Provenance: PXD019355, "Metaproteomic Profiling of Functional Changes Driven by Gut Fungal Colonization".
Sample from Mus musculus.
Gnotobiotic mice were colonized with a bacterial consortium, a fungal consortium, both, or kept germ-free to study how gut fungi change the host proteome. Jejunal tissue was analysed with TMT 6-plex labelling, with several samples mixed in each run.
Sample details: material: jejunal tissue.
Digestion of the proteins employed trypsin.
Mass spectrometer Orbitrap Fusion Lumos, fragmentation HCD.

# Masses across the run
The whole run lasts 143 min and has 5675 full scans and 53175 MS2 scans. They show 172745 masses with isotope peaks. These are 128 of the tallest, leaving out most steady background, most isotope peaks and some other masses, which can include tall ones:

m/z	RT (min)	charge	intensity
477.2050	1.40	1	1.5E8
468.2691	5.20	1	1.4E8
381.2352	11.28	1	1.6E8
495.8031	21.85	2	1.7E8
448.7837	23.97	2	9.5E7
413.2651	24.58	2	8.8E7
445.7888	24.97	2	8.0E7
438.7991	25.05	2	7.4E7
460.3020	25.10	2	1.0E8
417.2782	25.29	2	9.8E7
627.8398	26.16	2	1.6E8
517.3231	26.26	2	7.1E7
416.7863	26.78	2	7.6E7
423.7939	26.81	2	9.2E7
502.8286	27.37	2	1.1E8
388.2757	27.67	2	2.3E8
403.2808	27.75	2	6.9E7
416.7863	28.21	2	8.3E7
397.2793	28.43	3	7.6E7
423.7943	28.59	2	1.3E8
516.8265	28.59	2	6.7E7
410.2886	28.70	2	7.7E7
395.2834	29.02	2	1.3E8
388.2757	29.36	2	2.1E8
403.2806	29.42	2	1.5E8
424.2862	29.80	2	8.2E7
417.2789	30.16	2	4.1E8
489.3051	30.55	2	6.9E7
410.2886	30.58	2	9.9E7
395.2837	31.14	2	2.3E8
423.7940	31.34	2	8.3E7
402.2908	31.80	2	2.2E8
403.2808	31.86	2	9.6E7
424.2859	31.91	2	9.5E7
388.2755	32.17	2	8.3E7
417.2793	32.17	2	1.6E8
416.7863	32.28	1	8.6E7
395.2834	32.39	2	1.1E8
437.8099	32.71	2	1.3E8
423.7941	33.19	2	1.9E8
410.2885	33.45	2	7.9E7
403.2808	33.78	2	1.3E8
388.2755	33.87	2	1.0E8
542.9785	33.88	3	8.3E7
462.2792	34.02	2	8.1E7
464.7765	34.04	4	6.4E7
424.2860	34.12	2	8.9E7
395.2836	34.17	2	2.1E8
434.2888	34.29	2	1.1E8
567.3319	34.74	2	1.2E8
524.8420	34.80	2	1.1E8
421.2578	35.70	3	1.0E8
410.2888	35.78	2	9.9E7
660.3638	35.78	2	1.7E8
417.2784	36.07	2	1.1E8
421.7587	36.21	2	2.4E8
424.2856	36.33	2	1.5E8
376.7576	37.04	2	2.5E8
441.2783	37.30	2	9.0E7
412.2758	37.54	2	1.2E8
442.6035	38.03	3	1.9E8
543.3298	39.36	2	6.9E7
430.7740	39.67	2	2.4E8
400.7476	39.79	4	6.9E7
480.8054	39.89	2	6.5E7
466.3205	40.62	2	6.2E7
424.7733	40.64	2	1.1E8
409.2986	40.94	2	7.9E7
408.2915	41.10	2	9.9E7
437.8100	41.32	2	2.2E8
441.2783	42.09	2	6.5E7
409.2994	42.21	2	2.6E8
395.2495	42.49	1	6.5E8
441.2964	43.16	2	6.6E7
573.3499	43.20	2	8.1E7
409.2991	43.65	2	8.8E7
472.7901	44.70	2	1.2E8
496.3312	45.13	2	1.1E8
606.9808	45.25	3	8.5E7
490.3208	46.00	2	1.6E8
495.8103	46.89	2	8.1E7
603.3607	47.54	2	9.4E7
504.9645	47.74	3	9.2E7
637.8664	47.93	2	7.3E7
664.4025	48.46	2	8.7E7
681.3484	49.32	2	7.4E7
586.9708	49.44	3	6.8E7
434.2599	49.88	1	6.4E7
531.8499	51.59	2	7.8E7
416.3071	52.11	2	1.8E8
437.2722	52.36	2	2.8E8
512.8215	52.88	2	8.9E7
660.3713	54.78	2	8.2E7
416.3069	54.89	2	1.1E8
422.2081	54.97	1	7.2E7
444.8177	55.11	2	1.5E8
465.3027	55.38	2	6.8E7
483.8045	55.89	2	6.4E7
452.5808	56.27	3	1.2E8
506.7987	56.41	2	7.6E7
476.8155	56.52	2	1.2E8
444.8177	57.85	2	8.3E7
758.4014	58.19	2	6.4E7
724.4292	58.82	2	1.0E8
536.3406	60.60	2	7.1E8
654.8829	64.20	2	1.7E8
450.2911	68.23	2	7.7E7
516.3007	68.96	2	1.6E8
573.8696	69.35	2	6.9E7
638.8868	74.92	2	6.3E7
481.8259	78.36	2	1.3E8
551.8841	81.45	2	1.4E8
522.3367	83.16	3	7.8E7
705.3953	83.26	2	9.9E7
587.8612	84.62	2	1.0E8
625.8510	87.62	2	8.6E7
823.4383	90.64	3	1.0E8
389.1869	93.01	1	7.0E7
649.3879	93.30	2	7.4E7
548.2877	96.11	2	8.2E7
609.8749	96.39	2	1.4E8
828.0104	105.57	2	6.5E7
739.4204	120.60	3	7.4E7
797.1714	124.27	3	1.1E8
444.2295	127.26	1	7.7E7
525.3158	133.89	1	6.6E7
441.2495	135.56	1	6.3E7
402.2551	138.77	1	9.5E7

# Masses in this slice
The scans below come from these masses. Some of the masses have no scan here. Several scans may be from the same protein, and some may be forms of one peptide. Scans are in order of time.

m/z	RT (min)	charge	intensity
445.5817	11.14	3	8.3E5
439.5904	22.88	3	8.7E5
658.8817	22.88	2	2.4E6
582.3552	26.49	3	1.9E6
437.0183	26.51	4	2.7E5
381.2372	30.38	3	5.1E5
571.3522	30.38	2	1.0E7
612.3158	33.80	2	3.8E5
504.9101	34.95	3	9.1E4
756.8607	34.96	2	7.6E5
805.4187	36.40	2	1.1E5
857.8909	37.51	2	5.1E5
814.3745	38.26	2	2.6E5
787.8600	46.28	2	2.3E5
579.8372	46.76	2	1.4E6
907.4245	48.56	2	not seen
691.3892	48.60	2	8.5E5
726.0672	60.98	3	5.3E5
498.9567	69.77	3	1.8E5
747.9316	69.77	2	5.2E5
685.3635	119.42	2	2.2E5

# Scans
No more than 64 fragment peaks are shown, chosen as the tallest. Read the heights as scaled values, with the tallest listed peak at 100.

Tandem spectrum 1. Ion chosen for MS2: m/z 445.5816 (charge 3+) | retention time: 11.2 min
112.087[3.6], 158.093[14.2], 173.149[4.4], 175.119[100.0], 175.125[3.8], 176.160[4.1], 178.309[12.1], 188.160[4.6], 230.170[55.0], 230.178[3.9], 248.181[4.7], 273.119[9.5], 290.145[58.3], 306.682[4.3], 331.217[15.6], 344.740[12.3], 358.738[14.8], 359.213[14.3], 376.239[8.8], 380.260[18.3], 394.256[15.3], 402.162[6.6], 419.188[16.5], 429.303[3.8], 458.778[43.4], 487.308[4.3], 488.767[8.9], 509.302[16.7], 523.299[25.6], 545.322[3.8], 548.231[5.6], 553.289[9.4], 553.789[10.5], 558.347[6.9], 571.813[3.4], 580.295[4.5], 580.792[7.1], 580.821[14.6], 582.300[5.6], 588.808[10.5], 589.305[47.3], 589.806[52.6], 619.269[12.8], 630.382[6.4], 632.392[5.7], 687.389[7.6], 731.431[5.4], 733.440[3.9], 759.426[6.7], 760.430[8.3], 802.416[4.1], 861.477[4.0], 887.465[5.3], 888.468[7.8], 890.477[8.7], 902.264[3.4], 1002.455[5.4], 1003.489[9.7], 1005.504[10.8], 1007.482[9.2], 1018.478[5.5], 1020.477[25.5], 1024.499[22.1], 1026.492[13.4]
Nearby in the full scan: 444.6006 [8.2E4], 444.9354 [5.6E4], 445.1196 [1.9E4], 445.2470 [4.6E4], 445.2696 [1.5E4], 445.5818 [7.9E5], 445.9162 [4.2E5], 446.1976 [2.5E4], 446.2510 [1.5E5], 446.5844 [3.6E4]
First choice: (+229.16)-EK(+229.16)AEEDR (0.99)
Ions assigned:
112.087[3.6] immonium R-NH3, 158.093[14.2] y1-NH3, 173.149[4.4] ?, 175.119[100.0] y1, 175.125[3.8] ?, 176.160[4.1] ?, 178.309[12.1] ?, 188.160[4.6] ?, 230.170[55.0] tag ion, 230.178[3.9] ?, 248.181[4.7] ?, 273.119[9.5] y2-NH3, 290.145[58.3] y2, 306.682[4.3] ?, 331.217[15.6] a1, 344.740[12.3] ?, 358.738[14.8] b2^2, 359.213[14.3] b1, 376.239[8.8] ?, 380.260[18.3] ?, 394.256[15.3] b3^2, 402.162[6.6] y3-NH3, 419.188[16.5] y3, 429.303[3.8] internal K(+229.16)A, 458.778[43.4] b4^2, 487.308[4.3] ?, 488.767[8.9] y6^2, 509.302[16.7] ?, 523.299[25.6] b5^2, 545.322[3.8] ?, 548.231[5.6] y4, 553.289[9.4] ?, 553.789[10.5] ?, 558.347[6.9] internal K(+229.16)AE, 571.813[3.4] b6-H2O^2, 580.295[4.5] ?, 580.792[7.1] ?, 580.821[14.6] ?, 582.300[5.6] ?, 588.808[10.5] ?, 589.305[47.3] ?, 589.806[52.6] ?, 619.269[12.8] y5, 630.382[6.4] ?, 632.392[5.7] ?, 687.389[7.6] internal K(+229.16)AEE, 731.431[5.4] ?, 733.440[3.9] ?, 759.426[6.7] ?, 760.430[8.3] ?, 802.416[4.1] ?, 861.477[4.0] ?, 887.465[5.3] ?, 888.468[7.8] ?, 890.477[8.7] ?, 902.264[3.4] ?, 1002.455[5.4] ?, 1003.489[9.7] ?, 1005.504[10.8] ?, 1007.482[9.2] ?, 1018.478[5.5] ?, 1020.477[25.5] ?, 1024.499[22.1] ?, 1026.492[13.4] ?

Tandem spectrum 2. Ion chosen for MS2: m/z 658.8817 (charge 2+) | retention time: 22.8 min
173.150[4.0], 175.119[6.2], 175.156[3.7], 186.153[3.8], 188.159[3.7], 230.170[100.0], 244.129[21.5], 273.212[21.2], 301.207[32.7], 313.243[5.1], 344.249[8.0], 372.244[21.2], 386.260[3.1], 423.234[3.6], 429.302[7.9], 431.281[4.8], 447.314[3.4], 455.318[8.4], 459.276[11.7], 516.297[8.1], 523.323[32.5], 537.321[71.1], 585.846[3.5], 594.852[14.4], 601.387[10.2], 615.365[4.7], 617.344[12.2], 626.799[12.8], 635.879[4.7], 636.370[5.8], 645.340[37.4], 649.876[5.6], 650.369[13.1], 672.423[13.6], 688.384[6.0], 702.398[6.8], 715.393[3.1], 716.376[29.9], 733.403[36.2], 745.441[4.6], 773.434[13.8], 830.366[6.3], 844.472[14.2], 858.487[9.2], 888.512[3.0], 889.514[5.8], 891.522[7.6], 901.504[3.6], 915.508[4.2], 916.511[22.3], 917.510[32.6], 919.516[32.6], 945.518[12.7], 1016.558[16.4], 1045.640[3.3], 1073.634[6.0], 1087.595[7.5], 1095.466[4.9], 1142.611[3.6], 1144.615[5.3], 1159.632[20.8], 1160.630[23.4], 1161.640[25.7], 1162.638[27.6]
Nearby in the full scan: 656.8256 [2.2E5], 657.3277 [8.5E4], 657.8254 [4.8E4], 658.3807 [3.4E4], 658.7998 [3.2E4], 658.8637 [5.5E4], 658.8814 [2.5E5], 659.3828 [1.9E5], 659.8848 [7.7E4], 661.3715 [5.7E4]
First choice: (+229.16)-AASGEAK(+229.16)PQ (0.99)
Ions assigned:
173.150[4.0] ?, 175.119[6.2] ?, 175.156[3.7] ?, 186.153[3.8] ?, 188.159[3.7] ?, 230.170[100.0] tag ion, 244.129[21.5] y2, 273.212[21.2] a1, 301.207[32.7] b1, 313.243[5.1] ?, 344.249[8.0] a2, 372.244[21.2] b2, 386.260[3.1] ?, 423.234[3.6] ?, 429.302[7.9] ?, 431.281[4.8] a3, 447.314[3.4] ?, 455.318[8.4] ?, 459.276[11.7] b3, 516.297[8.1] b4, 523.323[32.5] ?, 537.321[71.1] b7^2, 585.846[3.5] b8^2, 594.852[14.4] ?, 601.387[10.2] y3, 615.365[4.7] internal GEAK(+229.16), 617.344[12.2] a5, 626.799[12.8] ?, 635.879[4.7] ?, 636.370[5.8] ?, 645.340[37.4] b5, 649.876[5.6] prec-H2O^2, 650.369[13.1] prec-NH3^2, 672.423[13.6] y4, 688.384[6.0] a6, 702.398[6.8] ?, 715.393[3.1] ?, 716.376[29.9] b6, 733.403[36.2] ?, 745.441[4.6] ?, 773.434[13.8] ?, 830.366[6.3] ?, 844.472[14.2] ?, 858.487[9.2] y6, 888.512[3.0] ?, 889.514[5.8] ?, 891.522[7.6] ?, 901.504[3.6] ?, 915.508[4.2] ?, 916.511[22.3] ?, 917.510[32.6] ?, 919.516[32.6] ?, 945.518[12.7] y7, 1016.558[16.4] y8, 1045.640[3.3] a7, 1073.634[6.0] b7, 1087.595[7.5] ?, 1095.466[4.9] ?, 1142.611[3.6] ?, 1144.615[5.3] ?, 1159.632[20.8] ?, 1160.630[23.4] ?, 1161.640[25.7] ?, 1162.638[27.6] ?

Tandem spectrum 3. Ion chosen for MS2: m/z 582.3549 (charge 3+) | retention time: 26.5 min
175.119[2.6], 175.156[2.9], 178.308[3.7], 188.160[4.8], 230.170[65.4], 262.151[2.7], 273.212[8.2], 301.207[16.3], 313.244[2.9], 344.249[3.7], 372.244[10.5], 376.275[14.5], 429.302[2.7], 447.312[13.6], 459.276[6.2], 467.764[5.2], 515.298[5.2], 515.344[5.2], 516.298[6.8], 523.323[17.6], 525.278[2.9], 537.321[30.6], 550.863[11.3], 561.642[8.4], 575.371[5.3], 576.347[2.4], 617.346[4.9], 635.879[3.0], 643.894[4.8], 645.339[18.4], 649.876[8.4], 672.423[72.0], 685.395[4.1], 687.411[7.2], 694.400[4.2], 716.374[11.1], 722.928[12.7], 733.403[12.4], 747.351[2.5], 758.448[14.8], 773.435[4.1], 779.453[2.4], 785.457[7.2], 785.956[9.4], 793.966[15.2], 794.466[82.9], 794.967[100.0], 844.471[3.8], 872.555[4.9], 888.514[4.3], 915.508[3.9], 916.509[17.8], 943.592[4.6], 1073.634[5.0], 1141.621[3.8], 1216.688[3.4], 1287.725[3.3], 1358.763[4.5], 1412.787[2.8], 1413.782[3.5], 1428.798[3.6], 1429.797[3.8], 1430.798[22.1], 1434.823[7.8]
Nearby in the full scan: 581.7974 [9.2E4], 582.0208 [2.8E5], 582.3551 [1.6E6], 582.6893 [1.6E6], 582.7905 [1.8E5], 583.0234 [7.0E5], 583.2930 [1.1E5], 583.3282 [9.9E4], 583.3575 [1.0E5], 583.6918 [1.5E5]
Relative to scan 2, this peptide measures about 428.29 Da heavier. Shared peaks include scan 2's b1, b2, b3, b4, b5, b6, b7 and b7^2. Moved by the same mass: that scan's y2 to 672.42 (y4 here).
First choice: (+229.16)-AASGEAK(+229.16)PQAK(+229.16) (0.99)
Ions assigned:
175.119[2.6] ?, 175.156[2.9] ?, 178.308[3.7] ?, 188.160[4.8] ?, 230.170[65.4] tag ion, 262.151[2.7] ?, 273.212[8.2] a1, 301.207[16.3] b1, 313.244[2.9] ?, 344.249[3.7] a2, 372.244[10.5] b2, 376.275[14.5] y1, 429.302[2.7] y2-H2O, 447.312[13.6] y2, 459.276[6.2] b3, 467.764[5.2] ?, 515.298[5.2] ?, 515.344[5.2] y5^2, 516.298[6.8] b4, 523.323[17.6] ?, 525.278[2.9] ?, 537.321[30.6] b7^2, 550.863[11.3] y6^2, 561.642[8.4] ?, 575.371[5.3] y3, 576.347[2.4] prec-H2O^3, 617.346[4.9] a5, 635.879[3.0] ?, 643.894[4.8] y8^2, 645.339[18.4] b5, 649.876[8.4] b9^2, 672.423[72.0] y4, 685.395[4.1] b10^2, 687.411[7.2] y9^2, 694.400[4.2] ?, 716.374[11.1] b6, 722.928[12.7] y10^2, 733.403[12.4] ?, 747.351[2.5] ?, 758.448[14.8] ?, 773.435[4.1] ?, 779.453[2.4] ?, 785.457[7.2] ?, 785.956[9.4] ?, 793.966[15.2] ?, 794.466[82.9] ?, 794.967[100.0] ?, 844.471[3.8] ?, 872.555[4.9] ?, 888.514[4.3] ?, 915.508[3.9] ?, 916.509[17.8] ?, 943.592[4.6] ?, 1073.634[5.0] b7, 1141.621[3.8] ?, 1216.688[3.4] ?, 1287.725[3.3] ?, 1358.763[4.5] ?, 1412.787[2.8] ?, 1413.782[3.5] ?, 1428.798[3.6] ?, 1429.797[3.8] ?, 1430.798[22.1] ?, 1434.823[7.8] ?

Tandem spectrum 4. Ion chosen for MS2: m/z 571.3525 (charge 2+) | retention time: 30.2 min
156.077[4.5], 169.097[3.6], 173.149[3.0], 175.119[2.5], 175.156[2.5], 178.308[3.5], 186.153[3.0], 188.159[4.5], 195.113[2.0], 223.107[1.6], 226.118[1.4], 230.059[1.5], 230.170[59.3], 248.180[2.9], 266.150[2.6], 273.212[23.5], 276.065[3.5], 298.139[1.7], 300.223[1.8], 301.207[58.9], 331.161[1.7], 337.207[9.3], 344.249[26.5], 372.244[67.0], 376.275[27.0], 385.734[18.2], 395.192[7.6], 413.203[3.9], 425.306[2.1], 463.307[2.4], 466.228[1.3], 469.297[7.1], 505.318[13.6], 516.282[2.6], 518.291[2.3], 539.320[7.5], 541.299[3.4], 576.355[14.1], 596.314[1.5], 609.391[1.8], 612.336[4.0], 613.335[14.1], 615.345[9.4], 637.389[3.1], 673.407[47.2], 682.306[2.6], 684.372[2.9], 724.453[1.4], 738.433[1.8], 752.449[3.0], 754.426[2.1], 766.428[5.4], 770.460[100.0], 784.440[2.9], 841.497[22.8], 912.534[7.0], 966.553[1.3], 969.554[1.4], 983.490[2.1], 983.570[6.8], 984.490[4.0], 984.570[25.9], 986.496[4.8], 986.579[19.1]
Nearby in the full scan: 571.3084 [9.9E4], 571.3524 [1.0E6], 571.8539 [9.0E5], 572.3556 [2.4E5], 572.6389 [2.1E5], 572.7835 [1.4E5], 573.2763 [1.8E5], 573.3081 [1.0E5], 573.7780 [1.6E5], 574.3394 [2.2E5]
First choice: (+229.16)-AAPPAEK(+229.16) (0.99)
Ions assigned:
156.077[4.5] ?, 169.097[3.6] internal AP, 173.149[3.0] ?, 175.119[2.5] ?, 175.156[2.5] ?, 178.308[3.5] ?, 186.153[3.0] ?, 188.159[4.5] ?, 195.113[2.0] internal PP, 223.107[1.6] ?, 226.118[1.4] ?, 230.059[1.5] ?, 230.170[59.3] tag ion, 248.180[2.9] ?, 266.150[2.6] internal APP, 273.212[23.5] a1, 276.065[3.5] ?, 298.139[1.7] internal PAE, 300.223[1.8] ?, 301.207[58.9] b1, 331.161[1.7] ?, 337.207[9.3] y4^2, 344.249[26.5] a2, 372.244[67.0] b2, 376.275[27.0] y1, 385.734[18.2] y5^2, 395.192[7.6] internal PPAE, 413.203[3.9] ?, 425.306[2.1] ?, 463.307[2.4] ?, 466.228[1.3] ?, 469.297[7.1] b3, 505.318[13.6] y2, 516.282[2.6] ?, 518.291[2.3] ?, 539.320[7.5] ?, 541.299[3.4] ?, 576.355[14.1] y3, 596.314[1.5] ?, 609.391[1.8] a5, 612.336[4.0] ?, 613.335[14.1] ?, 615.345[9.4] ?, 637.389[3.1] b5, 673.407[47.2] y4, 682.306[2.6] ?, 684.372[2.9] ?, 724.453[1.4] ?, 738.433[1.8] a6, 752.449[3.0] y5-H2O, 754.426[2.1] ?, 766.428[5.4] b6, 770.460[100.0] y5, 784.440[2.9] ?, 841.497[22.8] y6, 912.534[7.0] ?, 966.553[1.3] ?, 969.554[1.4] ?, 983.490[2.1] ?, 983.570[6.8] ?, 984.490[4.0] ?, 984.570[25.9] ?, 986.496[4.8] ?, 986.579[19.1] ?

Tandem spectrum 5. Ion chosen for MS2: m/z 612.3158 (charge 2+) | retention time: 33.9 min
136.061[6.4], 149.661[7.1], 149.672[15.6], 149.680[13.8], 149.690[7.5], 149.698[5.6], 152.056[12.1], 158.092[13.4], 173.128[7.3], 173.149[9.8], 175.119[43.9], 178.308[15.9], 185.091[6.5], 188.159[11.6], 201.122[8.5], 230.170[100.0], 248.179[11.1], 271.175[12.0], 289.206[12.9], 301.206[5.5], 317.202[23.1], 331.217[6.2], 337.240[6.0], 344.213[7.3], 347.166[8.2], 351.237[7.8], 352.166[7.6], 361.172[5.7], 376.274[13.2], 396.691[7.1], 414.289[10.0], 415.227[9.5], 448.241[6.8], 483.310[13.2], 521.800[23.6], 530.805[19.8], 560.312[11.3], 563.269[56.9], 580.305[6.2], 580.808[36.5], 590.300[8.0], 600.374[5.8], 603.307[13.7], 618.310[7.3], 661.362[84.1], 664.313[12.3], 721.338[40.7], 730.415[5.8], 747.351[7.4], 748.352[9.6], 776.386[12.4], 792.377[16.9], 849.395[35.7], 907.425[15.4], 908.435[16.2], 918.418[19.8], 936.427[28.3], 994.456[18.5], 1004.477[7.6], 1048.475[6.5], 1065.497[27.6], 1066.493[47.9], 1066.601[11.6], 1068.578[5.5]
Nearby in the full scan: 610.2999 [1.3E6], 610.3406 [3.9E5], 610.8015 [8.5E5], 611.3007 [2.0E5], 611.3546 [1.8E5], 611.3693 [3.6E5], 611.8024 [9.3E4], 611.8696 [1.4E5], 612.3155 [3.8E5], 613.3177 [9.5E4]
First choice: (+229.16)-SMDTGAGSIR (0.99)
Ions assigned:
136.061[6.4] ?, 149.661[7.1] ?, 149.672[15.6] ?, 149.680[13.8] ?, 149.690[7.5] ?, 149.698[5.6] ?, 152.056[12.1] ?, 158.092[13.4] y1-NH3, 173.128[7.3] internal SI-CO, 173.149[9.8] ?, 175.119[43.9] y1, 178.308[15.9] ?, 185.091[6.5] ?, 188.159[11.6] ?, 201.122[8.5] internal SI, 230.170[100.0] tag ion, 248.179[11.1] ?, 271.175[12.0] y2-NH3, 289.206[12.9] a1, 301.206[5.5] ?, 317.202[23.1] b1, 331.217[6.2] ?, 337.240[6.0] ?, 344.213[7.3] ?, 347.166[8.2] ?, 351.237[7.8] ?, 352.166[7.6] ?, 361.172[5.7] ?, 376.274[13.2] ?, 396.691[7.1] ?, 414.289[10.0] ?, 415.227[9.5] y4-NH3, 448.241[6.8] b2, 483.310[13.2] ?, 521.800[23.6] ?, 530.805[19.8] ?, 560.312[11.3] y6, 563.269[56.9] b3, 580.305[6.2] ?, 580.808[36.5] ?, 590.300[8.0] ?, 600.374[5.8] ?, 603.307[13.7] prec-H2O^2, 618.310[7.3] ?, 661.362[84.1] y7, 664.313[12.3] b4, 721.338[40.7] b5, 730.415[5.8] ?, 747.351[7.4] ?, 748.352[9.6] ?, 776.386[12.4] y8, 792.377[16.9] b6, 849.395[35.7] b7, 907.425[15.4] y9, 908.435[16.2] a8, 918.418[19.8] b8-H2O, 936.427[28.3] b8, 994.456[18.5] ?, 1004.477[7.6] ?, 1048.475[6.5] ?, 1065.497[27.6] ?, 1066.493[47.9] ?, 1066.601[11.6] ?, 1068.578[5.5] ?

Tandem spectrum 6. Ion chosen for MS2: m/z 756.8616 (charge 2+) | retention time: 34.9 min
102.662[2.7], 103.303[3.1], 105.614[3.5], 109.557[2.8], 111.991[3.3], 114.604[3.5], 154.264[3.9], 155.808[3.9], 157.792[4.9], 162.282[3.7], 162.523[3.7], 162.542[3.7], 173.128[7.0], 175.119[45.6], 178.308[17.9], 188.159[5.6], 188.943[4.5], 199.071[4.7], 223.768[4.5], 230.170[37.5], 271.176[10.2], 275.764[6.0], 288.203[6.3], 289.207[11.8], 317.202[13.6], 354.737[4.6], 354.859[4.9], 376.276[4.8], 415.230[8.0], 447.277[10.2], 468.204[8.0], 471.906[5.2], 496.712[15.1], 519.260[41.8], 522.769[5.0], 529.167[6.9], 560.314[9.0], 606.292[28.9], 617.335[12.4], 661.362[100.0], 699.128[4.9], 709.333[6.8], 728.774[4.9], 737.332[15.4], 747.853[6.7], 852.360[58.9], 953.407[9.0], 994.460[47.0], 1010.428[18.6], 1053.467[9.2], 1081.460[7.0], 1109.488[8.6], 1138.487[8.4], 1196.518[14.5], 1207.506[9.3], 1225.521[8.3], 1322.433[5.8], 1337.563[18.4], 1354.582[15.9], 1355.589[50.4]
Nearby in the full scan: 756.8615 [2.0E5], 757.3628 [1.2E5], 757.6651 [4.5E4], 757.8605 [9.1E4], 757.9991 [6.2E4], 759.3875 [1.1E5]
Compared with scan 5, the neutral mass is about 289.09 Da heavier. Recurring here: scan 5's b1, y1, y6 and y7. Moved by the same mass: that scan's b2 to 737.33 (b5 here), b3 to 852.36 (b6 here), b4 to 953.41 (b7 here), b5 to 1010.43 (b8 here), b6 to 1081.46 (b9 here).
First choice: (+229.16)-SSDSMDTGAGSIR (0.99)
Ions assigned:
102.662[2.7] ?, 103.303[3.1] ?, 105.614[3.5] ?, 109.557[2.8] ?, 111.991[3.3] ?, 114.604[3.5] ?, 154.264[3.9] ?, 155.808[3.9] ?, 157.792[4.9] ?, 162.282[3.7] ?, 162.523[3.7] ?, 162.542[3.7] ?, 173.128[7.0] ?, 175.119[45.6] y1, 178.308[17.9] ?, 188.159[5.6] ?, 188.943[4.5] ?, 199.071[4.7] ?, 223.768[4.5] ?, 230.170[37.5] tag ion, 271.176[10.2] y2-NH3, 275.764[6.0] ?, 288.203[6.3] y2, 289.207[11.8] a1, 317.202[13.6] b1, 354.737[4.6] ?, 354.859[4.9] ?, 376.276[4.8] ?, 415.230[8.0] y4-NH3, 447.277[10.2] ?, 468.204[8.0] ?, 471.906[5.2] ?, 496.712[15.1] ?, 519.260[41.8] b3, 522.769[5.0] ?, 529.167[6.9] ?, 560.314[9.0] y6, 606.292[28.9] b4, 617.335[12.4] ?, 661.362[100.0] y7, 699.128[4.9] ?, 709.333[6.8] a5, 728.774[4.9] ?, 737.332[15.4] b5, 747.853[6.7] prec-H2O^2, 852.360[58.9] b6, 953.407[9.0] b7, 994.460[47.0] y10, 1010.428[18.6] b8, 1053.467[9.2] a9, 1081.460[7.0] b9, 1109.488[8.6] y11, 1138.487[8.4] b10, 1196.518[14.5] y12, 1207.506[9.3] b11-H2O, 1225.521[8.3] b11, 1322.433[5.8] ?, 1337.563[18.4] ?, 1354.582[15.9] ?, 1355.589[50.4] ?

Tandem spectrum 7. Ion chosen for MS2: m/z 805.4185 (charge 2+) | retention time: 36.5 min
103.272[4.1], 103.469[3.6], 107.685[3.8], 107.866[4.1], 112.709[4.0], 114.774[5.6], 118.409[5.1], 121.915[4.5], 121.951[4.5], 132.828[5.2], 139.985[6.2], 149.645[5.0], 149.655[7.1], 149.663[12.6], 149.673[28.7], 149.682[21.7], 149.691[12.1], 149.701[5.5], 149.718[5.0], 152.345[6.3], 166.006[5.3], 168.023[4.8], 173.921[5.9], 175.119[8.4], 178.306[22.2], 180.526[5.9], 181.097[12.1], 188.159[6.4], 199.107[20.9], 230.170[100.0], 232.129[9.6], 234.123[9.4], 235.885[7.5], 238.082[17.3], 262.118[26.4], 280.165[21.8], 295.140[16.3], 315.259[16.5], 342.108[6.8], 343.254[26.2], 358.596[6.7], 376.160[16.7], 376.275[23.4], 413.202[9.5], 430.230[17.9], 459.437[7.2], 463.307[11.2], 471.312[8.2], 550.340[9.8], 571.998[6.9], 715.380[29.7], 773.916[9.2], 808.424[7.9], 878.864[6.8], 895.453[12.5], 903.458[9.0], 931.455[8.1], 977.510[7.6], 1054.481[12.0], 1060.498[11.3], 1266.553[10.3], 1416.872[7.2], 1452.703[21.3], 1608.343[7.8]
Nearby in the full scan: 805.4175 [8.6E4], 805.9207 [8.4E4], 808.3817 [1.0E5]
First choice: (+229.16)-IQEDSEESSK(+229.16) (0.99)
Ions assigned:
103.272[4.1] ?, 103.469[3.6] ?, 107.685[3.8] ?, 107.866[4.1] ?, 112.709[4.0] ?, 114.774[5.6] ?, 118.409[5.1] ?, 121.915[4.5] ?, 121.951[4.5] ?, 132.828[5.2] ?, 139.985[6.2] ?, 149.645[5.0] ?, 149.655[7.1] ?, 149.663[12.6] ?, 149.673[28.7] ?, 149.682[21.7] ?, 149.691[12.1] ?, 149.701[5.5] ?, 149.718[5.0] ?, 152.345[6.3] ?, 166.006[5.3] ?, 168.023[4.8] ?, 173.921[5.9] ?, 175.119[8.4] ?, 178.306[22.2] ?, 180.526[5.9] ?, 181.097[12.1] ?, 188.159[6.4] ?, 199.107[20.9] ?, 230.170[100.0] tag ion, 232.129[9.6] ?, 234.123[9.4] ?, 235.885[7.5] ?, 238.082[17.3] ?, 262.118[26.4] ?, 280.165[21.8] ?, 295.140[16.3] ?, 315.259[16.5] a1, 342.108[6.8] ?, 343.254[26.2] b1, 358.596[6.7] ?, 376.160[16.7] ?, 376.275[23.4] y1, 413.202[9.5] ?, 430.230[17.9] ?, 459.437[7.2] ?, 463.307[11.2] y2, 471.312[8.2] b2, 550.340[9.8] y3, 571.998[6.9] ?, 715.380[29.7] b4, 773.916[9.2] ?, 808.424[7.9] y5, 878.864[6.8] ?, 895.453[12.5] y6, 903.458[9.0] a6, 931.455[8.1] b6, 977.510[7.6] ?, 1054.481[12.0] ?, 1060.498[11.3] b7, 1266.553[10.3] ?, 1416.872[7.2] ?, 1452.703[21.3] ?, 1608.343[7.8] ?

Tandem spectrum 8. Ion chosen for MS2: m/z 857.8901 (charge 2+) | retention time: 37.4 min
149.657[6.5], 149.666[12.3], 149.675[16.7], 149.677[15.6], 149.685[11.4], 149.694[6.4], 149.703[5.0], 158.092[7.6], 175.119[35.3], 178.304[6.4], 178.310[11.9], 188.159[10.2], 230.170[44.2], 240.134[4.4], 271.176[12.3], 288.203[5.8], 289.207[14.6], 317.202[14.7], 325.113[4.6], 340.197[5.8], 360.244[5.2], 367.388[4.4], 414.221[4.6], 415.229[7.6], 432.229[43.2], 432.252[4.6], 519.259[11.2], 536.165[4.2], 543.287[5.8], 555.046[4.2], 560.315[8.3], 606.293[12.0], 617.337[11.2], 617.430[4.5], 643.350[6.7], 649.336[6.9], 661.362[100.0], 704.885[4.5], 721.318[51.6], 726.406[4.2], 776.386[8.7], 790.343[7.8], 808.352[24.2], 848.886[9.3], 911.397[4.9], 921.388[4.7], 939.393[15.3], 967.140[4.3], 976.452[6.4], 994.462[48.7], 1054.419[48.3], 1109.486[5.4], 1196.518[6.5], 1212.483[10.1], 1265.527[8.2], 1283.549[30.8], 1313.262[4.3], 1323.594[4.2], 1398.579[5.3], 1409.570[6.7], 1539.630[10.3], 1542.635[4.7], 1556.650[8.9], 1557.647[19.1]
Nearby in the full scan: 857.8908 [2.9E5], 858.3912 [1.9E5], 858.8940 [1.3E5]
Against scan 6, this peptide measures about 202.06 Da heavier. Recurring here: scan 6's b1, y1, y2, y6, y7, y10, y11 and y12. Moved by the same mass: that scan's b3 to 721.32 (b5 here), b4 to 808.35 (b6 here), b5 to 939.39 (b7 here), b6 to 1054.42 (b8 here), b8 to 1212.48 (b10 here).
First choice: (+229.16)-SDSSDSMDTGAGSIR (0.99)
Ions assigned:
149.657[6.5] ?, 149.666[12.3] ?, 149.675[16.7] ?, 149.677[15.6] ?, 149.685[11.4] ?, 149.694[6.4] ?, 149.703[5.0] ?, 158.092[7.6] y1-NH3, 175.119[35.3] y1, 178.304[6.4] ?, 178.310[11.9] ?, 188.159[10.2] ?, 230.170[44.2] tag ion, 240.134[4.4] ?, 271.176[12.3] y2-NH3, 288.203[5.8] y2, 289.207[14.6] a1, 317.202[14.7] b1, 325.113[4.6] ?, 340.197[5.8] ?, 360.244[5.2] ?, 367.388[4.4] ?, 414.221[4.6] b2-H2O, 415.229[7.6] y4-NH3, 432.229[43.2] b2, 432.252[4.6] y4, 519.259[11.2] b3, 536.165[4.2] ?, 543.287[5.8] y6-NH3, 555.046[4.2] ?, 560.315[8.3] y6, 606.293[12.0] b4, 617.337[11.2] ?, 617.430[4.5] ?, 643.350[6.7] y7-H2O, 649.336[6.9] ?, 661.362[100.0] y7, 704.885[4.5] ?, 721.318[51.6] b5, 726.406[4.2] ?, 776.386[8.7] y8, 790.343[7.8] b6-H2O, 808.352[24.2] b6, 848.886[9.3] prec-H2O^2, 911.397[4.9] a7, 921.388[4.7] b7-H2O, 939.393[15.3] b7, 967.140[4.3] ?, 976.452[6.4] y10-H2O, 994.462[48.7] y10, 1054.419[48.3] b8, 1109.486[5.4] y11, 1196.518[6.5] y12, 1212.483[10.1] b10, 1265.527[8.2] ?, 1283.549[30.8] ?, 1313.262[4.3] ?, 1323.594[4.2] ?, 1398.579[5.3] y14, 1409.570[6.7] b13-H2O, 1539.630[10.3] ?, 1542.635[4.7] ?, 1556.650[8.9] ?, 1557.647[19.1] ?

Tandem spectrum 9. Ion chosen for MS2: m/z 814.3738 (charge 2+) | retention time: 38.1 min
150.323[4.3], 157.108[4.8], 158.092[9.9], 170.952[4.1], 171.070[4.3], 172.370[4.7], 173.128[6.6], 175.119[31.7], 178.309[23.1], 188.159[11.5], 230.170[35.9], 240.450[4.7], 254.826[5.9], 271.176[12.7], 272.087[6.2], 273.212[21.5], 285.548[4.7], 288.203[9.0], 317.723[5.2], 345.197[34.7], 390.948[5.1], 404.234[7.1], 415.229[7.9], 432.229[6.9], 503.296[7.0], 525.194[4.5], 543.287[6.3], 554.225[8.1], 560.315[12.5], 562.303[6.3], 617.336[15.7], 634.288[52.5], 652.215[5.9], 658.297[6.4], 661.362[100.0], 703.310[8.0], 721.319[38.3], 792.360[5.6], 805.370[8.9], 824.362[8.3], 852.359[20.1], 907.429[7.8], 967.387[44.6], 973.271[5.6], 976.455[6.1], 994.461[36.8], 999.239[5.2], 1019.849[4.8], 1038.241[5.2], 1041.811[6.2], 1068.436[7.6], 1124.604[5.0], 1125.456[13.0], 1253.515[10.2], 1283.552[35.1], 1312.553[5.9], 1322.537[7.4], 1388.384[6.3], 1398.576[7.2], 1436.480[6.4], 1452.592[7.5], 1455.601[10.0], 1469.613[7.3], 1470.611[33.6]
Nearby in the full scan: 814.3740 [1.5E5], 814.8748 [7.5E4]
Compared with scan 8, this peptide measures about 87.03 Da lighter. Shared peaks include scan 8's y1, y2, y6, y7 and y10. Shifted by that mass: that scan's b2 to 345.20 (b1 here), b3 to 432.23 (b2 here), b5 to 634.29 (b4 here), b6 to 721.32 (b5 here), b7 to 852.36 (b6 here).
First choice: (+229.16)-DSSDSMDTGAGSIR (0.99)
Ions assigned:
150.323[4.3] ?, 157.108[4.8] y1-H2O, 158.092[9.9] y1-NH3, 170.952[4.1] ?, 171.070[4.3] ?, 172.370[4.7] ?, 173.128[6.6] ?, 175.119[31.7] y1, 178.309[23.1] ?, 188.159[11.5] ?, 230.170[35.9] tag ion, 240.450[4.7] ?, 254.826[5.9] ?, 271.176[12.7] y2-NH3, 272.087[6.2] ?, 273.212[21.5] ?, 285.548[4.7] ?, 288.203[9.0] y2, 317.723[5.2] ?, 345.197[34.7] b1, 390.948[5.1] ?, 404.234[7.1] a2, 415.229[7.9] y4-NH3, 432.229[6.9] b2, 503.296[7.0] y5, 525.194[4.5] ?, 543.287[6.3] y6-NH3, 554.225[8.1] ?, 560.315[12.5] y6, 562.303[6.3] ?, 617.336[15.7] ?, 634.288[52.5] b4, 652.215[5.9] ?, 658.297[6.4] ?, 661.362[100.0] y7, 703.310[8.0] b5-H2O, 721.319[38.3] b5, 792.360[5.6] ?, 805.370[8.9] prec-H2O^2, 824.362[8.3] a6, 852.359[20.1] b6, 907.429[7.8] y9, 967.387[44.6] b7, 973.271[5.6] ?, 976.455[6.1] y10-H2O, 994.461[36.8] y10, 999.239[5.2] ?, 1019.849[4.8] ?, 1038.241[5.2] ?, 1041.811[6.2] ?, 1068.436[7.6] b8, 1124.604[5.0] ?, 1125.456[13.0] b9, 1253.515[10.2] b11, 1283.552[35.1] y13, 1312.553[5.9] ?, 1322.537[7.4] b12-H2O, 1388.384[6.3] ?, 1398.576[7.2] ?, 1436.480[6.4] ?, 1452.592[7.5] ?, 1455.601[10.0] ?, 1469.613[7.3] ?, 1470.611[33.6] ?

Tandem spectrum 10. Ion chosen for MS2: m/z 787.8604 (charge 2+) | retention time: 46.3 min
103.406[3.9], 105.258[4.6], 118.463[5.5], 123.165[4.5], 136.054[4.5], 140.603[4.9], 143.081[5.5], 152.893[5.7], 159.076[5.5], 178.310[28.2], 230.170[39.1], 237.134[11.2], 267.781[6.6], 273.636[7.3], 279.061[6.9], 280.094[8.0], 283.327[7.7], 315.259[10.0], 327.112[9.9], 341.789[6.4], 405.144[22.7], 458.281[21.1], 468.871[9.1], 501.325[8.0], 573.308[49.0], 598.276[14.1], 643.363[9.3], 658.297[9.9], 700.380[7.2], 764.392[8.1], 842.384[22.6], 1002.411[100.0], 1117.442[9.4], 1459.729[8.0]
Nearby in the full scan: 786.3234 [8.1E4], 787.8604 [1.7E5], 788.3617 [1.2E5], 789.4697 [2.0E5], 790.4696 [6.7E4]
First choice: (+229.16)-LDDPSC(+57.02)PRPEC(+57.02) (0.60); something else (0.40)
Ions assigned:
103.406[3.9] ?, 105.258[4.6] ?, 118.463[5.5] ?, 123.165[4.5] ?, 136.054[4.5] ?, 140.603[4.9] ?, 143.081[5.5] ?, 152.893[5.7] ?, 159.076[5.5] ?, 178.310[28.2] ?, 230.170[39.1] tag ion, 237.134[11.2] ?, 267.781[6.6] ?, 273.636[7.3] ?, 279.061[6.9] ?, 280.094[8.0] ?, 283.327[7.7] ?, 315.259[10.0] a1, 327.112[9.9] ?, 341.789[6.4] ?, 405.144[22.7] y3, 458.281[21.1] b2, 468.871[9.1] ?, 501.325[8.0] ?, 573.308[49.0] b3, 598.276[14.1] internal PSC(+57.02)PR, 643.363[9.3] ?, 658.297[9.9] y5, 700.380[7.2] ?, 764.392[8.1] ?, 842.384[22.6] ?, 1002.411[100.0] y8, 1117.442[9.4] y9, 1459.729[8.0] ?

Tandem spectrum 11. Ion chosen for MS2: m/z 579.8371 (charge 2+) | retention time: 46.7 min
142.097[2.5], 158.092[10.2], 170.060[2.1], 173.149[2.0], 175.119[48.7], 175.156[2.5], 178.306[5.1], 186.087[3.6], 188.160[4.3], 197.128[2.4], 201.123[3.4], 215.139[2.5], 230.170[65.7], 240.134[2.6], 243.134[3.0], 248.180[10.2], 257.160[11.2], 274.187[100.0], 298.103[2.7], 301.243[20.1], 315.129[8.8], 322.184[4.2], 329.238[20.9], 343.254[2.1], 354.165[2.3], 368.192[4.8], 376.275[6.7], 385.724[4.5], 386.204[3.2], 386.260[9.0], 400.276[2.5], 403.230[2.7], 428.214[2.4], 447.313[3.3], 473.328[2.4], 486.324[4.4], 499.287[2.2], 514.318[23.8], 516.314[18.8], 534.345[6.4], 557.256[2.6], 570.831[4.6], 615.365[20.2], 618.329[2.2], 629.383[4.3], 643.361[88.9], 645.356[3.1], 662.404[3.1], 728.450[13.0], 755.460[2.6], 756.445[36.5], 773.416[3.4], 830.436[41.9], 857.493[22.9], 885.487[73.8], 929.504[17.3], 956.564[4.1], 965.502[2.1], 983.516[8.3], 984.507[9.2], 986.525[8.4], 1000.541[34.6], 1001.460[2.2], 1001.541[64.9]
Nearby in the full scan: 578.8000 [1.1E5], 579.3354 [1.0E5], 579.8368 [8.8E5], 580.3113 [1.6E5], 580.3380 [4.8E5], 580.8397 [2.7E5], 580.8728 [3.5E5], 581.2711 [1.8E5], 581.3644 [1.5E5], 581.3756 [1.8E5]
First choice: (+229.16)-VGQEIEVR (0.99)
Ions assigned:
142.097[2.5] ?, 158.092[10.2] y1-NH3, 170.060[2.1] ?, 173.149[2.0] ?, 175.119[48.7] y1, 175.156[2.5] ?, 178.306[5.1] ?, 186.087[3.6] internal GQ, 188.160[4.3] ?, 197.128[2.4] ?, 201.123[3.4] ?, 215.139[2.5] internal EI-CO, 230.170[65.7] tag ion, 240.134[2.6] ?, 243.134[3.0] internal EI, 248.180[10.2] ?, 257.160[11.2] y2-NH3, 274.187[100.0] y2, 298.103[2.7] ?, 301.243[20.1] a1, 315.129[8.8] internal GQE, 322.184[4.2] ?, 329.238[20.9] b1, 343.254[2.1] ?, 354.165[2.3] ?, 368.192[4.8] ?, 376.275[6.7] ?, 385.724[4.5] ?, 386.204[3.2] y3-NH3, 386.260[9.0] b2, 400.276[2.5] ?, 403.230[2.7] y3, 428.214[2.4] internal GQEI, 447.313[3.3] ?, 473.328[2.4] ?, 486.324[4.4] a3, 499.287[2.2] y4-NH3, 514.318[23.8] b3, 516.314[18.8] y4, 534.345[6.4] ?, 557.256[2.6] ?, 570.831[4.6] prec-H2O^2, 615.365[20.2] a4, 618.329[2.2] ?, 629.383[4.3] ?, 643.361[88.9] b4, 645.356[3.1] y5, 662.404[3.1] ?, 728.450[13.0] a5, 755.460[2.6] ?, 756.445[36.5] b5, 773.416[3.4] y6, 830.436[41.9] y7, 857.493[22.9] a6, 885.487[73.8] b6, 929.504[17.3] ?, 956.564[4.1] ?, 965.502[2.1] ?, 983.516[8.3] ?, 984.507[9.2] ?, 986.525[8.4] ?, 1000.541[34.6] ?, 1001.460[2.2] ?, 1001.541[64.9] ?

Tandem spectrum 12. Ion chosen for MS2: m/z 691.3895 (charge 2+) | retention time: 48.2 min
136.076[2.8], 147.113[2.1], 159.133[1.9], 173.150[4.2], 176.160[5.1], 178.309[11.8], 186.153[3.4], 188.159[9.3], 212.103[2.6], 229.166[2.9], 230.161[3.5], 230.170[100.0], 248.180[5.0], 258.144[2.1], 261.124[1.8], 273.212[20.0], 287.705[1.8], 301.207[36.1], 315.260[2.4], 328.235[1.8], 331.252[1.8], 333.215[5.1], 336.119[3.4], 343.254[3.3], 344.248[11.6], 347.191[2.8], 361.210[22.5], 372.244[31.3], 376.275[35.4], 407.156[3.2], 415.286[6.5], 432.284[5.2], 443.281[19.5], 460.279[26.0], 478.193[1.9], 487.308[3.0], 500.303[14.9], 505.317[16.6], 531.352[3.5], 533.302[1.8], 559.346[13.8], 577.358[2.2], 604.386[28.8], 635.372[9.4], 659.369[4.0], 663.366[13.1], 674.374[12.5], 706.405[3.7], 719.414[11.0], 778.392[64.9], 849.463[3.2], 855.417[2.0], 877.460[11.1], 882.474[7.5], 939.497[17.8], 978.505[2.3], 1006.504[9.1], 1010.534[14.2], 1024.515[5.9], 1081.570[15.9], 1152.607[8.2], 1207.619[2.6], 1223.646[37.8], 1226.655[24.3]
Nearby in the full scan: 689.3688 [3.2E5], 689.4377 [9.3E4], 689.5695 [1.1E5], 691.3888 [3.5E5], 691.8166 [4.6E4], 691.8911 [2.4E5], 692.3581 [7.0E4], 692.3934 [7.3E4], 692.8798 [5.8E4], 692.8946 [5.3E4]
First choice: (+229.16)-AAAGYDVEK(+229.16) (0.99)
Ions assigned:
136.076[2.8] immonium Y, 147.113[2.1] ?, 159.133[1.9] ?, 173.150[4.2] ?, 176.160[5.1] ?, 178.309[11.8] ?, 186.153[3.4] ?, 188.159[9.3] ?, 212.103[2.6] ?, 229.166[2.9] ?, 230.161[3.5] ?, 230.170[100.0] tag ion, 248.180[5.0] ?, 258.144[2.1] ?, 261.124[1.8] ?, 273.212[20.0] a1, 287.705[1.8] ?, 301.207[36.1] b1, 315.260[2.4] ?, 328.235[1.8] ?, 331.252[1.8] ?, 333.215[5.1] ?, 336.119[3.4] internal GYD, 343.254[3.3] ?, 344.248[11.6] a2, 347.191[2.8] ?, 361.210[22.5] ?, 372.244[31.3] b2, 376.275[35.4] y1, 407.156[3.2] internal AGYD, 415.286[6.5] a3, 432.284[5.2] ?, 443.281[19.5] b3, 460.279[26.0] ?, 478.193[1.9] ?, 487.308[3.0] y2-H2O, 500.303[14.9] b4, 505.317[16.6] y2, 531.352[3.5] ?, 533.302[1.8] ?, 559.346[13.8] ?, 577.358[2.2] ?, 604.386[28.8] y3, 635.372[9.4] a5, 659.369[4.0] ?, 663.366[13.1] b5, 674.374[12.5] ?, 706.405[3.7] ?, 719.414[11.0] y4, 778.392[64.9] b6, 849.463[3.2] a7, 855.417[2.0] ?, 877.460[11.1] b7, 882.474[7.5] y5, 939.497[17.8] y6, 978.505[2.3] a8, 1006.504[9.1] b8, 1010.534[14.2] y7, 1024.515[5.9] ?, 1081.570[15.9] y8, 1152.607[8.2] ?, 1207.619[2.6] ?, 1223.646[37.8] ?, 1226.655[24.3] ?

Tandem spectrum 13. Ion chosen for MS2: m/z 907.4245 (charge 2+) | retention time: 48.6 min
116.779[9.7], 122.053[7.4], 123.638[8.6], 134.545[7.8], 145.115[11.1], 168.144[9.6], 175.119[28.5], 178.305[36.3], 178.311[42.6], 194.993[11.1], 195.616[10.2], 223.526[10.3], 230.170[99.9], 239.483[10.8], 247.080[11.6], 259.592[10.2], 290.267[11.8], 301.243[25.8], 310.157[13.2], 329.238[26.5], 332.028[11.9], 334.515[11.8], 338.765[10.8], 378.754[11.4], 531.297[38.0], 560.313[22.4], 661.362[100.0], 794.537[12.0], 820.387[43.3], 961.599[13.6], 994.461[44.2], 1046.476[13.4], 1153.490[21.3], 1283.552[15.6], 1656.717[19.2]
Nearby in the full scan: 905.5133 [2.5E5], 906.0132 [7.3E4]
Compared with scan 8, this peptide measures about 99.07 Da heavier. Shared peaks include scan 8's y1, y6, y7 and y10. Shifted by that mass: that scan's b2 to 531.30 (b3 here), b5 to 820.39 (b6 here), b8 to 1153.49 (b9 here).
First choice: (+229.16)-VSDSSDSMDTGAGSIR (0.90)
Ions assigned:
116.779[9.7] ?, 122.053[7.4] ?, 123.638[8.6] ?, 134.545[7.8] ?, 145.115[11.1] ?, 168.144[9.6] ?, 175.119[28.5] y1, 178.305[36.3] ?, 178.311[42.6] ?, 194.993[11.1] ?, 195.616[10.2] ?, 223.526[10.3] ?, 230.170[99.9] tag ion, 239.483[10.8] ?, 247.080[11.6] ?, 259.592[10.2] ?, 290.267[11.8] ?, 301.243[25.8] a1, 310.157[13.2] ?, 329.238[26.5] b1, 332.028[11.9] ?, 334.515[11.8] ?, 338.765[10.8] ?, 378.754[11.4] ?, 531.297[38.0] b3, 560.313[22.4] y6, 661.362[100.0] y7, 794.537[12.0] ?, 820.387[43.3] b6, 961.599[13.6] ?, 994.461[44.2] y10, 1046.476[13.4] ?, 1153.490[21.3] b9, 1283.552[15.6] y13, 1656.717[19.2] ?

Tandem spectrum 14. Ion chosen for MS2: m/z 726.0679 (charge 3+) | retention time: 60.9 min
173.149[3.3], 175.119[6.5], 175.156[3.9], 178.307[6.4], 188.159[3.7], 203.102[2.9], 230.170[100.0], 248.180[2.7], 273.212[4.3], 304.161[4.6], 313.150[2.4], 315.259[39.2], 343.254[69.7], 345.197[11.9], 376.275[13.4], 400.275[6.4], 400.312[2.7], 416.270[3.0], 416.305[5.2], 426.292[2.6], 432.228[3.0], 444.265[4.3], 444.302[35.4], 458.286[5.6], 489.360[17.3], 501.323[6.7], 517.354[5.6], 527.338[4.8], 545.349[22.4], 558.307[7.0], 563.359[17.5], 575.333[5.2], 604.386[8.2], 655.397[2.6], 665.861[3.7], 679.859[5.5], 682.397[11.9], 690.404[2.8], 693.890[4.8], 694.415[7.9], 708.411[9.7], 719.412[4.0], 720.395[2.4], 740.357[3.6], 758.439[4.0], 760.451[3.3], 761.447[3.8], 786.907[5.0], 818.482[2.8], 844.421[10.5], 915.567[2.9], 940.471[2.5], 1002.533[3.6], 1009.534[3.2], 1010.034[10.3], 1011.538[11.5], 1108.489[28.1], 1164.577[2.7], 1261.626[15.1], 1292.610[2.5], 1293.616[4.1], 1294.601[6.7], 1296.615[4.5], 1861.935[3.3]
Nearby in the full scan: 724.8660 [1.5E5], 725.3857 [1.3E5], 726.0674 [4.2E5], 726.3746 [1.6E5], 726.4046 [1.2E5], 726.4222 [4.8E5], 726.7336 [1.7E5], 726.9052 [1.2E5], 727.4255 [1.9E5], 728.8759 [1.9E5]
First choice: (+229.16)-DVNK(+229.16)PGC(+57.02)EVDDLK(+229.16) (0.99)
Ions assigned:
173.149[3.3] ?, 175.119[6.5] ?, 175.156[3.9] ?, 178.307[6.4] ?, 188.159[3.7] ?, 203.102[2.9] ?, 230.170[100.0] tag ion, 248.180[2.7] ?, 273.212[4.3] ?, 304.161[4.6] ?, 313.150[2.4] ?, 315.259[39.2] ?, 343.254[69.7] ?, 345.197[11.9] b1, 376.275[13.4] y1, 400.275[6.4] ?, 400.312[2.7] ?, 416.270[3.0] a2, 416.305[5.2] ?, 426.292[2.6] ?, 432.228[3.0] ?, 444.265[4.3] b2, 444.302[35.4] ?, 458.286[5.6] b4^2, 489.360[17.3] y2, 501.323[6.7] ?, 517.354[5.6] ?, 527.338[4.8] ?, 545.349[22.4] ?, 558.307[7.0] b3, 563.359[17.5] ?, 575.333[5.2] ?, 604.386[8.2] y3, 655.397[2.6] ?, 665.861[3.7] ?, 679.859[5.5] b8^2, 682.397[11.9] ?, 690.404[2.8] ?, 693.890[4.8] ?, 694.415[7.9] ?, 708.411[9.7] ?, 719.412[4.0] y4, 720.395[2.4] prec-NH3^3, 740.357[3.6] ?, 758.439[4.0] ?, 760.451[3.3] ?, 761.447[3.8] ?, 786.907[5.0] b10^2, 818.482[2.8] y5, 844.421[10.5] b11^2, 915.567[2.9] b4, 940.471[2.5] ?, 1002.533[3.6] ?, 1009.534[3.2] ?, 1010.034[10.3] ?, 1011.538[11.5] ?, 1108.489[28.1] ?, 1164.577[2.7] y8, 1261.626[15.1] y9, 1292.610[2.5] ?, 1293.616[4.1] ?, 1294.601[6.7] ?, 1296.615[4.5] ?, 1861.935[3.3] ?

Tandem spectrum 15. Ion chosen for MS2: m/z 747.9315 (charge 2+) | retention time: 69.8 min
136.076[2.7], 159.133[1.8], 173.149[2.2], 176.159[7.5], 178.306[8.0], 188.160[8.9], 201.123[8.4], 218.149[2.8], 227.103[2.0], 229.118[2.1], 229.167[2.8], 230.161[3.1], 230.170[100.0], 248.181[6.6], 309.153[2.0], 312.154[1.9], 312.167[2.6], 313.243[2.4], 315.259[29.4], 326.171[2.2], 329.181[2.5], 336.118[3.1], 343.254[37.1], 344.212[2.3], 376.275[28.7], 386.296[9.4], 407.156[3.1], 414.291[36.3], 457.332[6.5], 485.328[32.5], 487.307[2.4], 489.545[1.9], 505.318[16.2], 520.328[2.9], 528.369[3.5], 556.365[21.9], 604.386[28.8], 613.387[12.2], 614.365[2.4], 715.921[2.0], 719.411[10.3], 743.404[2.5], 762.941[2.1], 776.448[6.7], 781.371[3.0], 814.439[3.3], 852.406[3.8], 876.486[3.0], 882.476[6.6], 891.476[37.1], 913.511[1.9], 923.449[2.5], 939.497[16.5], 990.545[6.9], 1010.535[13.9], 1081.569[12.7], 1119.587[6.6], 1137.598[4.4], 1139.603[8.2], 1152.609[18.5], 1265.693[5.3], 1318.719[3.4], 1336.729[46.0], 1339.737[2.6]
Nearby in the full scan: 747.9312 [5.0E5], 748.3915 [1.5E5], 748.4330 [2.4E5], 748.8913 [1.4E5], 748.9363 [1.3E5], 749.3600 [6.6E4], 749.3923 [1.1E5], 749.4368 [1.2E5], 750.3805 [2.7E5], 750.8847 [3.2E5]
Relative to scan 12, the neutral mass is about 113.08 Da heavier. Recurring here: scan 12's y1, y2, y3, y4, y5, y6, y7 and y8. Moved by the same mass: scan 12's b1 to 414.29 (b2 here), b2 to 485.33 (b3 here), b3 to 556.37 (b4 here), b4 to 613.39 (b5 here), b5 to 776.45 (b6 here).
First choice: (+229.16)-LAAAGYDVEK(+229.16) (0.99)
Ions assigned:
136.076[2.7] immonium Y, 159.133[1.8] ?, 173.149[2.2] ?, 176.159[7.5] ?, 178.306[8.0] ?, 188.160[8.9] ?, 201.123[8.4] internal VE-CO, 218.149[2.8] ?, 227.103[2.0] ?, 229.118[2.1] internal VE, 229.167[2.8] ?, 230.161[3.1] ?, 230.170[100.0] tag ion, 248.181[6.6] ?, 309.153[2.0] ?, 312.154[1.9] ?, 312.167[2.6] ?, 313.243[2.4] ?, 315.259[29.4] a1, 326.171[2.2] ?, 329.181[2.5] ?, 336.118[3.1] internal GYD, 343.254[37.1] b1, 344.212[2.3] ?, 376.275[28.7] y1, 386.296[9.4] a2, 407.156[3.1] internal AGYD, 414.291[36.3] b2, 457.332[6.5] a3, 485.328[32.5] b3, 487.307[2.4] y2-H2O, 489.545[1.9] ?, 505.318[16.2] y2, 520.328[2.9] ?, 528.369[3.5] a4, 556.365[21.9] b4, 604.386[28.8] y3, 613.387[12.2] b5, 614.365[2.4] ?, 715.921[2.0] ?, 719.411[10.3] y4, 743.404[2.5] ?, 762.941[2.1] ?, 776.448[6.7] b6, 781.371[3.0] ?, 814.439[3.3] ?, 852.406[3.8] ?, 876.486[3.0] ?, 882.476[6.6] y5, 891.476[37.1] b7, 913.511[1.9] ?, 923.449[2.5] ?, 939.497[16.5] y6, 990.545[6.9] b8, 1010.535[13.9] y7, 1081.569[12.7] y8, 1119.587[6.6] b9, 1137.598[4.4] ?, 1139.603[8.2] ?, 1152.609[18.5] y9, 1265.693[5.3] ?, 1318.719[3.4] ?, 1336.729[46.0] ?, 1339.737[2.6] ?

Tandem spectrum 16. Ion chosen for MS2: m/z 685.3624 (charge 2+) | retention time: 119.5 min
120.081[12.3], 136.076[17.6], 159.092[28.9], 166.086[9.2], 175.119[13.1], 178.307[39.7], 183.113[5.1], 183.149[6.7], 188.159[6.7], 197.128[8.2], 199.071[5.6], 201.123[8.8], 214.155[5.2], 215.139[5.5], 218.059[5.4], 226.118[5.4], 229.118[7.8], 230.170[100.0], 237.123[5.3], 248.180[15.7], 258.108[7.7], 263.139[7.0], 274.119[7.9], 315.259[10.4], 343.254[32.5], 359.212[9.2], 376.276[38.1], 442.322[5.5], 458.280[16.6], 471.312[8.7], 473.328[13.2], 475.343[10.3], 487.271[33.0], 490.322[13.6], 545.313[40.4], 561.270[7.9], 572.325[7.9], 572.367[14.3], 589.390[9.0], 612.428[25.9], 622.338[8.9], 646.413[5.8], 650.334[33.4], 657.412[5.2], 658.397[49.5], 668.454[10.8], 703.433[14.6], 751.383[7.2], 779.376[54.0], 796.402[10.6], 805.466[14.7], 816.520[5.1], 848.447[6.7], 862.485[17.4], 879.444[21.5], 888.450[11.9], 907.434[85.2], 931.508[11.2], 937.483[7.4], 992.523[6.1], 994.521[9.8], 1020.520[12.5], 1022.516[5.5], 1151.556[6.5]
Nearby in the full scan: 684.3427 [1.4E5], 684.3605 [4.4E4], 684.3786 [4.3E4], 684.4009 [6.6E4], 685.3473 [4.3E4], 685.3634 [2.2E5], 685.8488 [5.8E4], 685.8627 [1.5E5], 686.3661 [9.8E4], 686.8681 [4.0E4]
First choice: (+229.16)-EQYEQILAF (0.99)
Ions assigned:
120.081[12.3] immonium F, 136.076[17.6] immonium Y, 159.092[28.9] ?, 166.086[9.2] y1, 175.119[13.1] ?, 178.307[39.7] ?, 183.113[5.1] ?, 183.149[6.7] ?, 188.159[6.7] ?, 197.128[8.2] ?, 199.071[5.6] ?, 201.123[8.8] ?, 214.155[5.2] ?, 215.139[5.5] ?, 218.059[5.4] ?, 226.118[5.4] ?, 229.118[7.8] ?, 230.170[100.0] tag ion, 237.123[5.3] y2, 248.180[15.7] ?, 258.108[7.7] ?, 263.139[7.0] ?, 274.119[7.9] ?, 315.259[10.4] ?, 343.254[32.5] ?, 359.212[9.2] b1, 376.276[38.1] ?, 442.322[5.5] ?, 458.280[16.6] ?, 471.312[8.7] ?, 473.328[13.2] ?, 475.343[10.3] ?, 487.271[33.0] b2, 490.322[13.6] ?, 545.313[40.4] ?, 561.270[7.9] ?, 572.325[7.9] ?, 572.367[14.3] ?, 589.390[9.0] ?, 612.428[25.9] ?, 622.338[8.9] a3, 646.413[5.8] ?, 650.334[33.4] b3, 657.412[5.2] ?, 658.397[49.5] ?, 668.454[10.8] ?, 703.433[14.6] ?, 751.383[7.2] a4, 779.376[54.0] b4, 796.402[10.6] ?, 805.466[14.7] ?, 816.520[5.1] ?, 848.447[6.7] ?, 862.485[17.4] ?, 879.444[21.5] a5, 888.450[11.9] ?, 907.434[85.2] b5, 931.508[11.2] ?, 937.483[7.4] ?, 992.523[6.1] a6, 994.521[9.8] ?, 1020.520[12.5] b6, 1022.516[5.5] ?, 1151.556[6.5] ?

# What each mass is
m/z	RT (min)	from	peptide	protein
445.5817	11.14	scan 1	(+229.16)-EK(+229.16)AEEDR	Atp5if1
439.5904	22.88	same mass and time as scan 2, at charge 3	(+229.16)-AASGEAK(+229.16)PQ	H1-2
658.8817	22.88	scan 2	(+229.16)-AASGEAK(+229.16)PQ	H1-2
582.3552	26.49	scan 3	(+229.16)-AASGEAK(+229.16)PQAK(+229.16)	H1-2
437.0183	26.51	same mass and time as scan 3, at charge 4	(+229.16)-AASGEAK(+229.16)PQAK(+229.16)	H1-2
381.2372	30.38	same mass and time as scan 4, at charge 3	(+229.16)-AAPPAEK(+229.16)	H1-2 (or a close relative)
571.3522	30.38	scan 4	(+229.16)-AAPPAEK(+229.16)	H1-2 (or a close relative)
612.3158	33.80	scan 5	(+229.16)-SMDTGAGSIR	Atp5if1
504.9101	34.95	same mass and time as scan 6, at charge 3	(+229.16)-SSDSMDTGAGSIR	Atp5if1
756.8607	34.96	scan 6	(+229.16)-SSDSMDTGAGSIR	Atp5if1
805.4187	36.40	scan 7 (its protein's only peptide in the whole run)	(+229.16)-IQEDSEESSK(+229.16)	Slc23a4 (rests on one peptide)
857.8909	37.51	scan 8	(+229.16)-SDSSDSMDTGAGSIR	Atp5if1
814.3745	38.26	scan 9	(+229.16)-DSSDSMDTGAGSIR	Atp5if1
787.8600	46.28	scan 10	(+229.16)-LDDPSC(+57.02)PRPEC(+57.02) (uncertain)	Eif2s3x, if the peptide is right
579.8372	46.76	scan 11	(+229.16)-VGQEIEVR	Eif2s3x (or a close relative)
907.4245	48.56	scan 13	(+229.16)-VSDSSDSMDTGAGSIR	Atp5if1
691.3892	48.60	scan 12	(+229.16)-AAAGYDVEK(+229.16)	H1-2 (or a close relative)
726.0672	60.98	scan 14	(+229.16)-DVNK(+229.16)PGC(+57.02)EVDDLK(+229.16)	Eif2s3x (or a close relative)
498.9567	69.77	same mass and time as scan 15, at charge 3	(+229.16)-LAAAGYDVEK(+229.16)	H1-2 (or a close relative)
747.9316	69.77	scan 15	(+229.16)-LAAAGYDVEK(+229.16)	H1-2 (or a close relative)
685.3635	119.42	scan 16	(+229.16)-EQYEQILAF	Eif2s3x (or a close relative)

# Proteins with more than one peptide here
- Scans 1, 5, 6, 8, 9 and 13: 6 peptides of ATPase inhibitor, mitochondrial (Atp5if1, O35143). These scans cover residues 26-41 and 51-57 of its 106 residues.
- Scans 2, 3, 4, 12 and 15: 5 peptides of Histone H1.2 (H1-2, P15864). These scans cover residues 11-17, 66-75 and 111-121 of its 212 residues. 3 of the peptides could also come from a close relative.
- Scans 11, 14 and 16: 3 peptides of Eukaryotic translation initiation factor 2 subunit 3, X-linked (Eif2s3x, Q9Z0N1). These scans cover residues 202-210, 263-275 and 290-297 of its 472 residues. Each could also come from a close relative. Scan 10 may belong here too.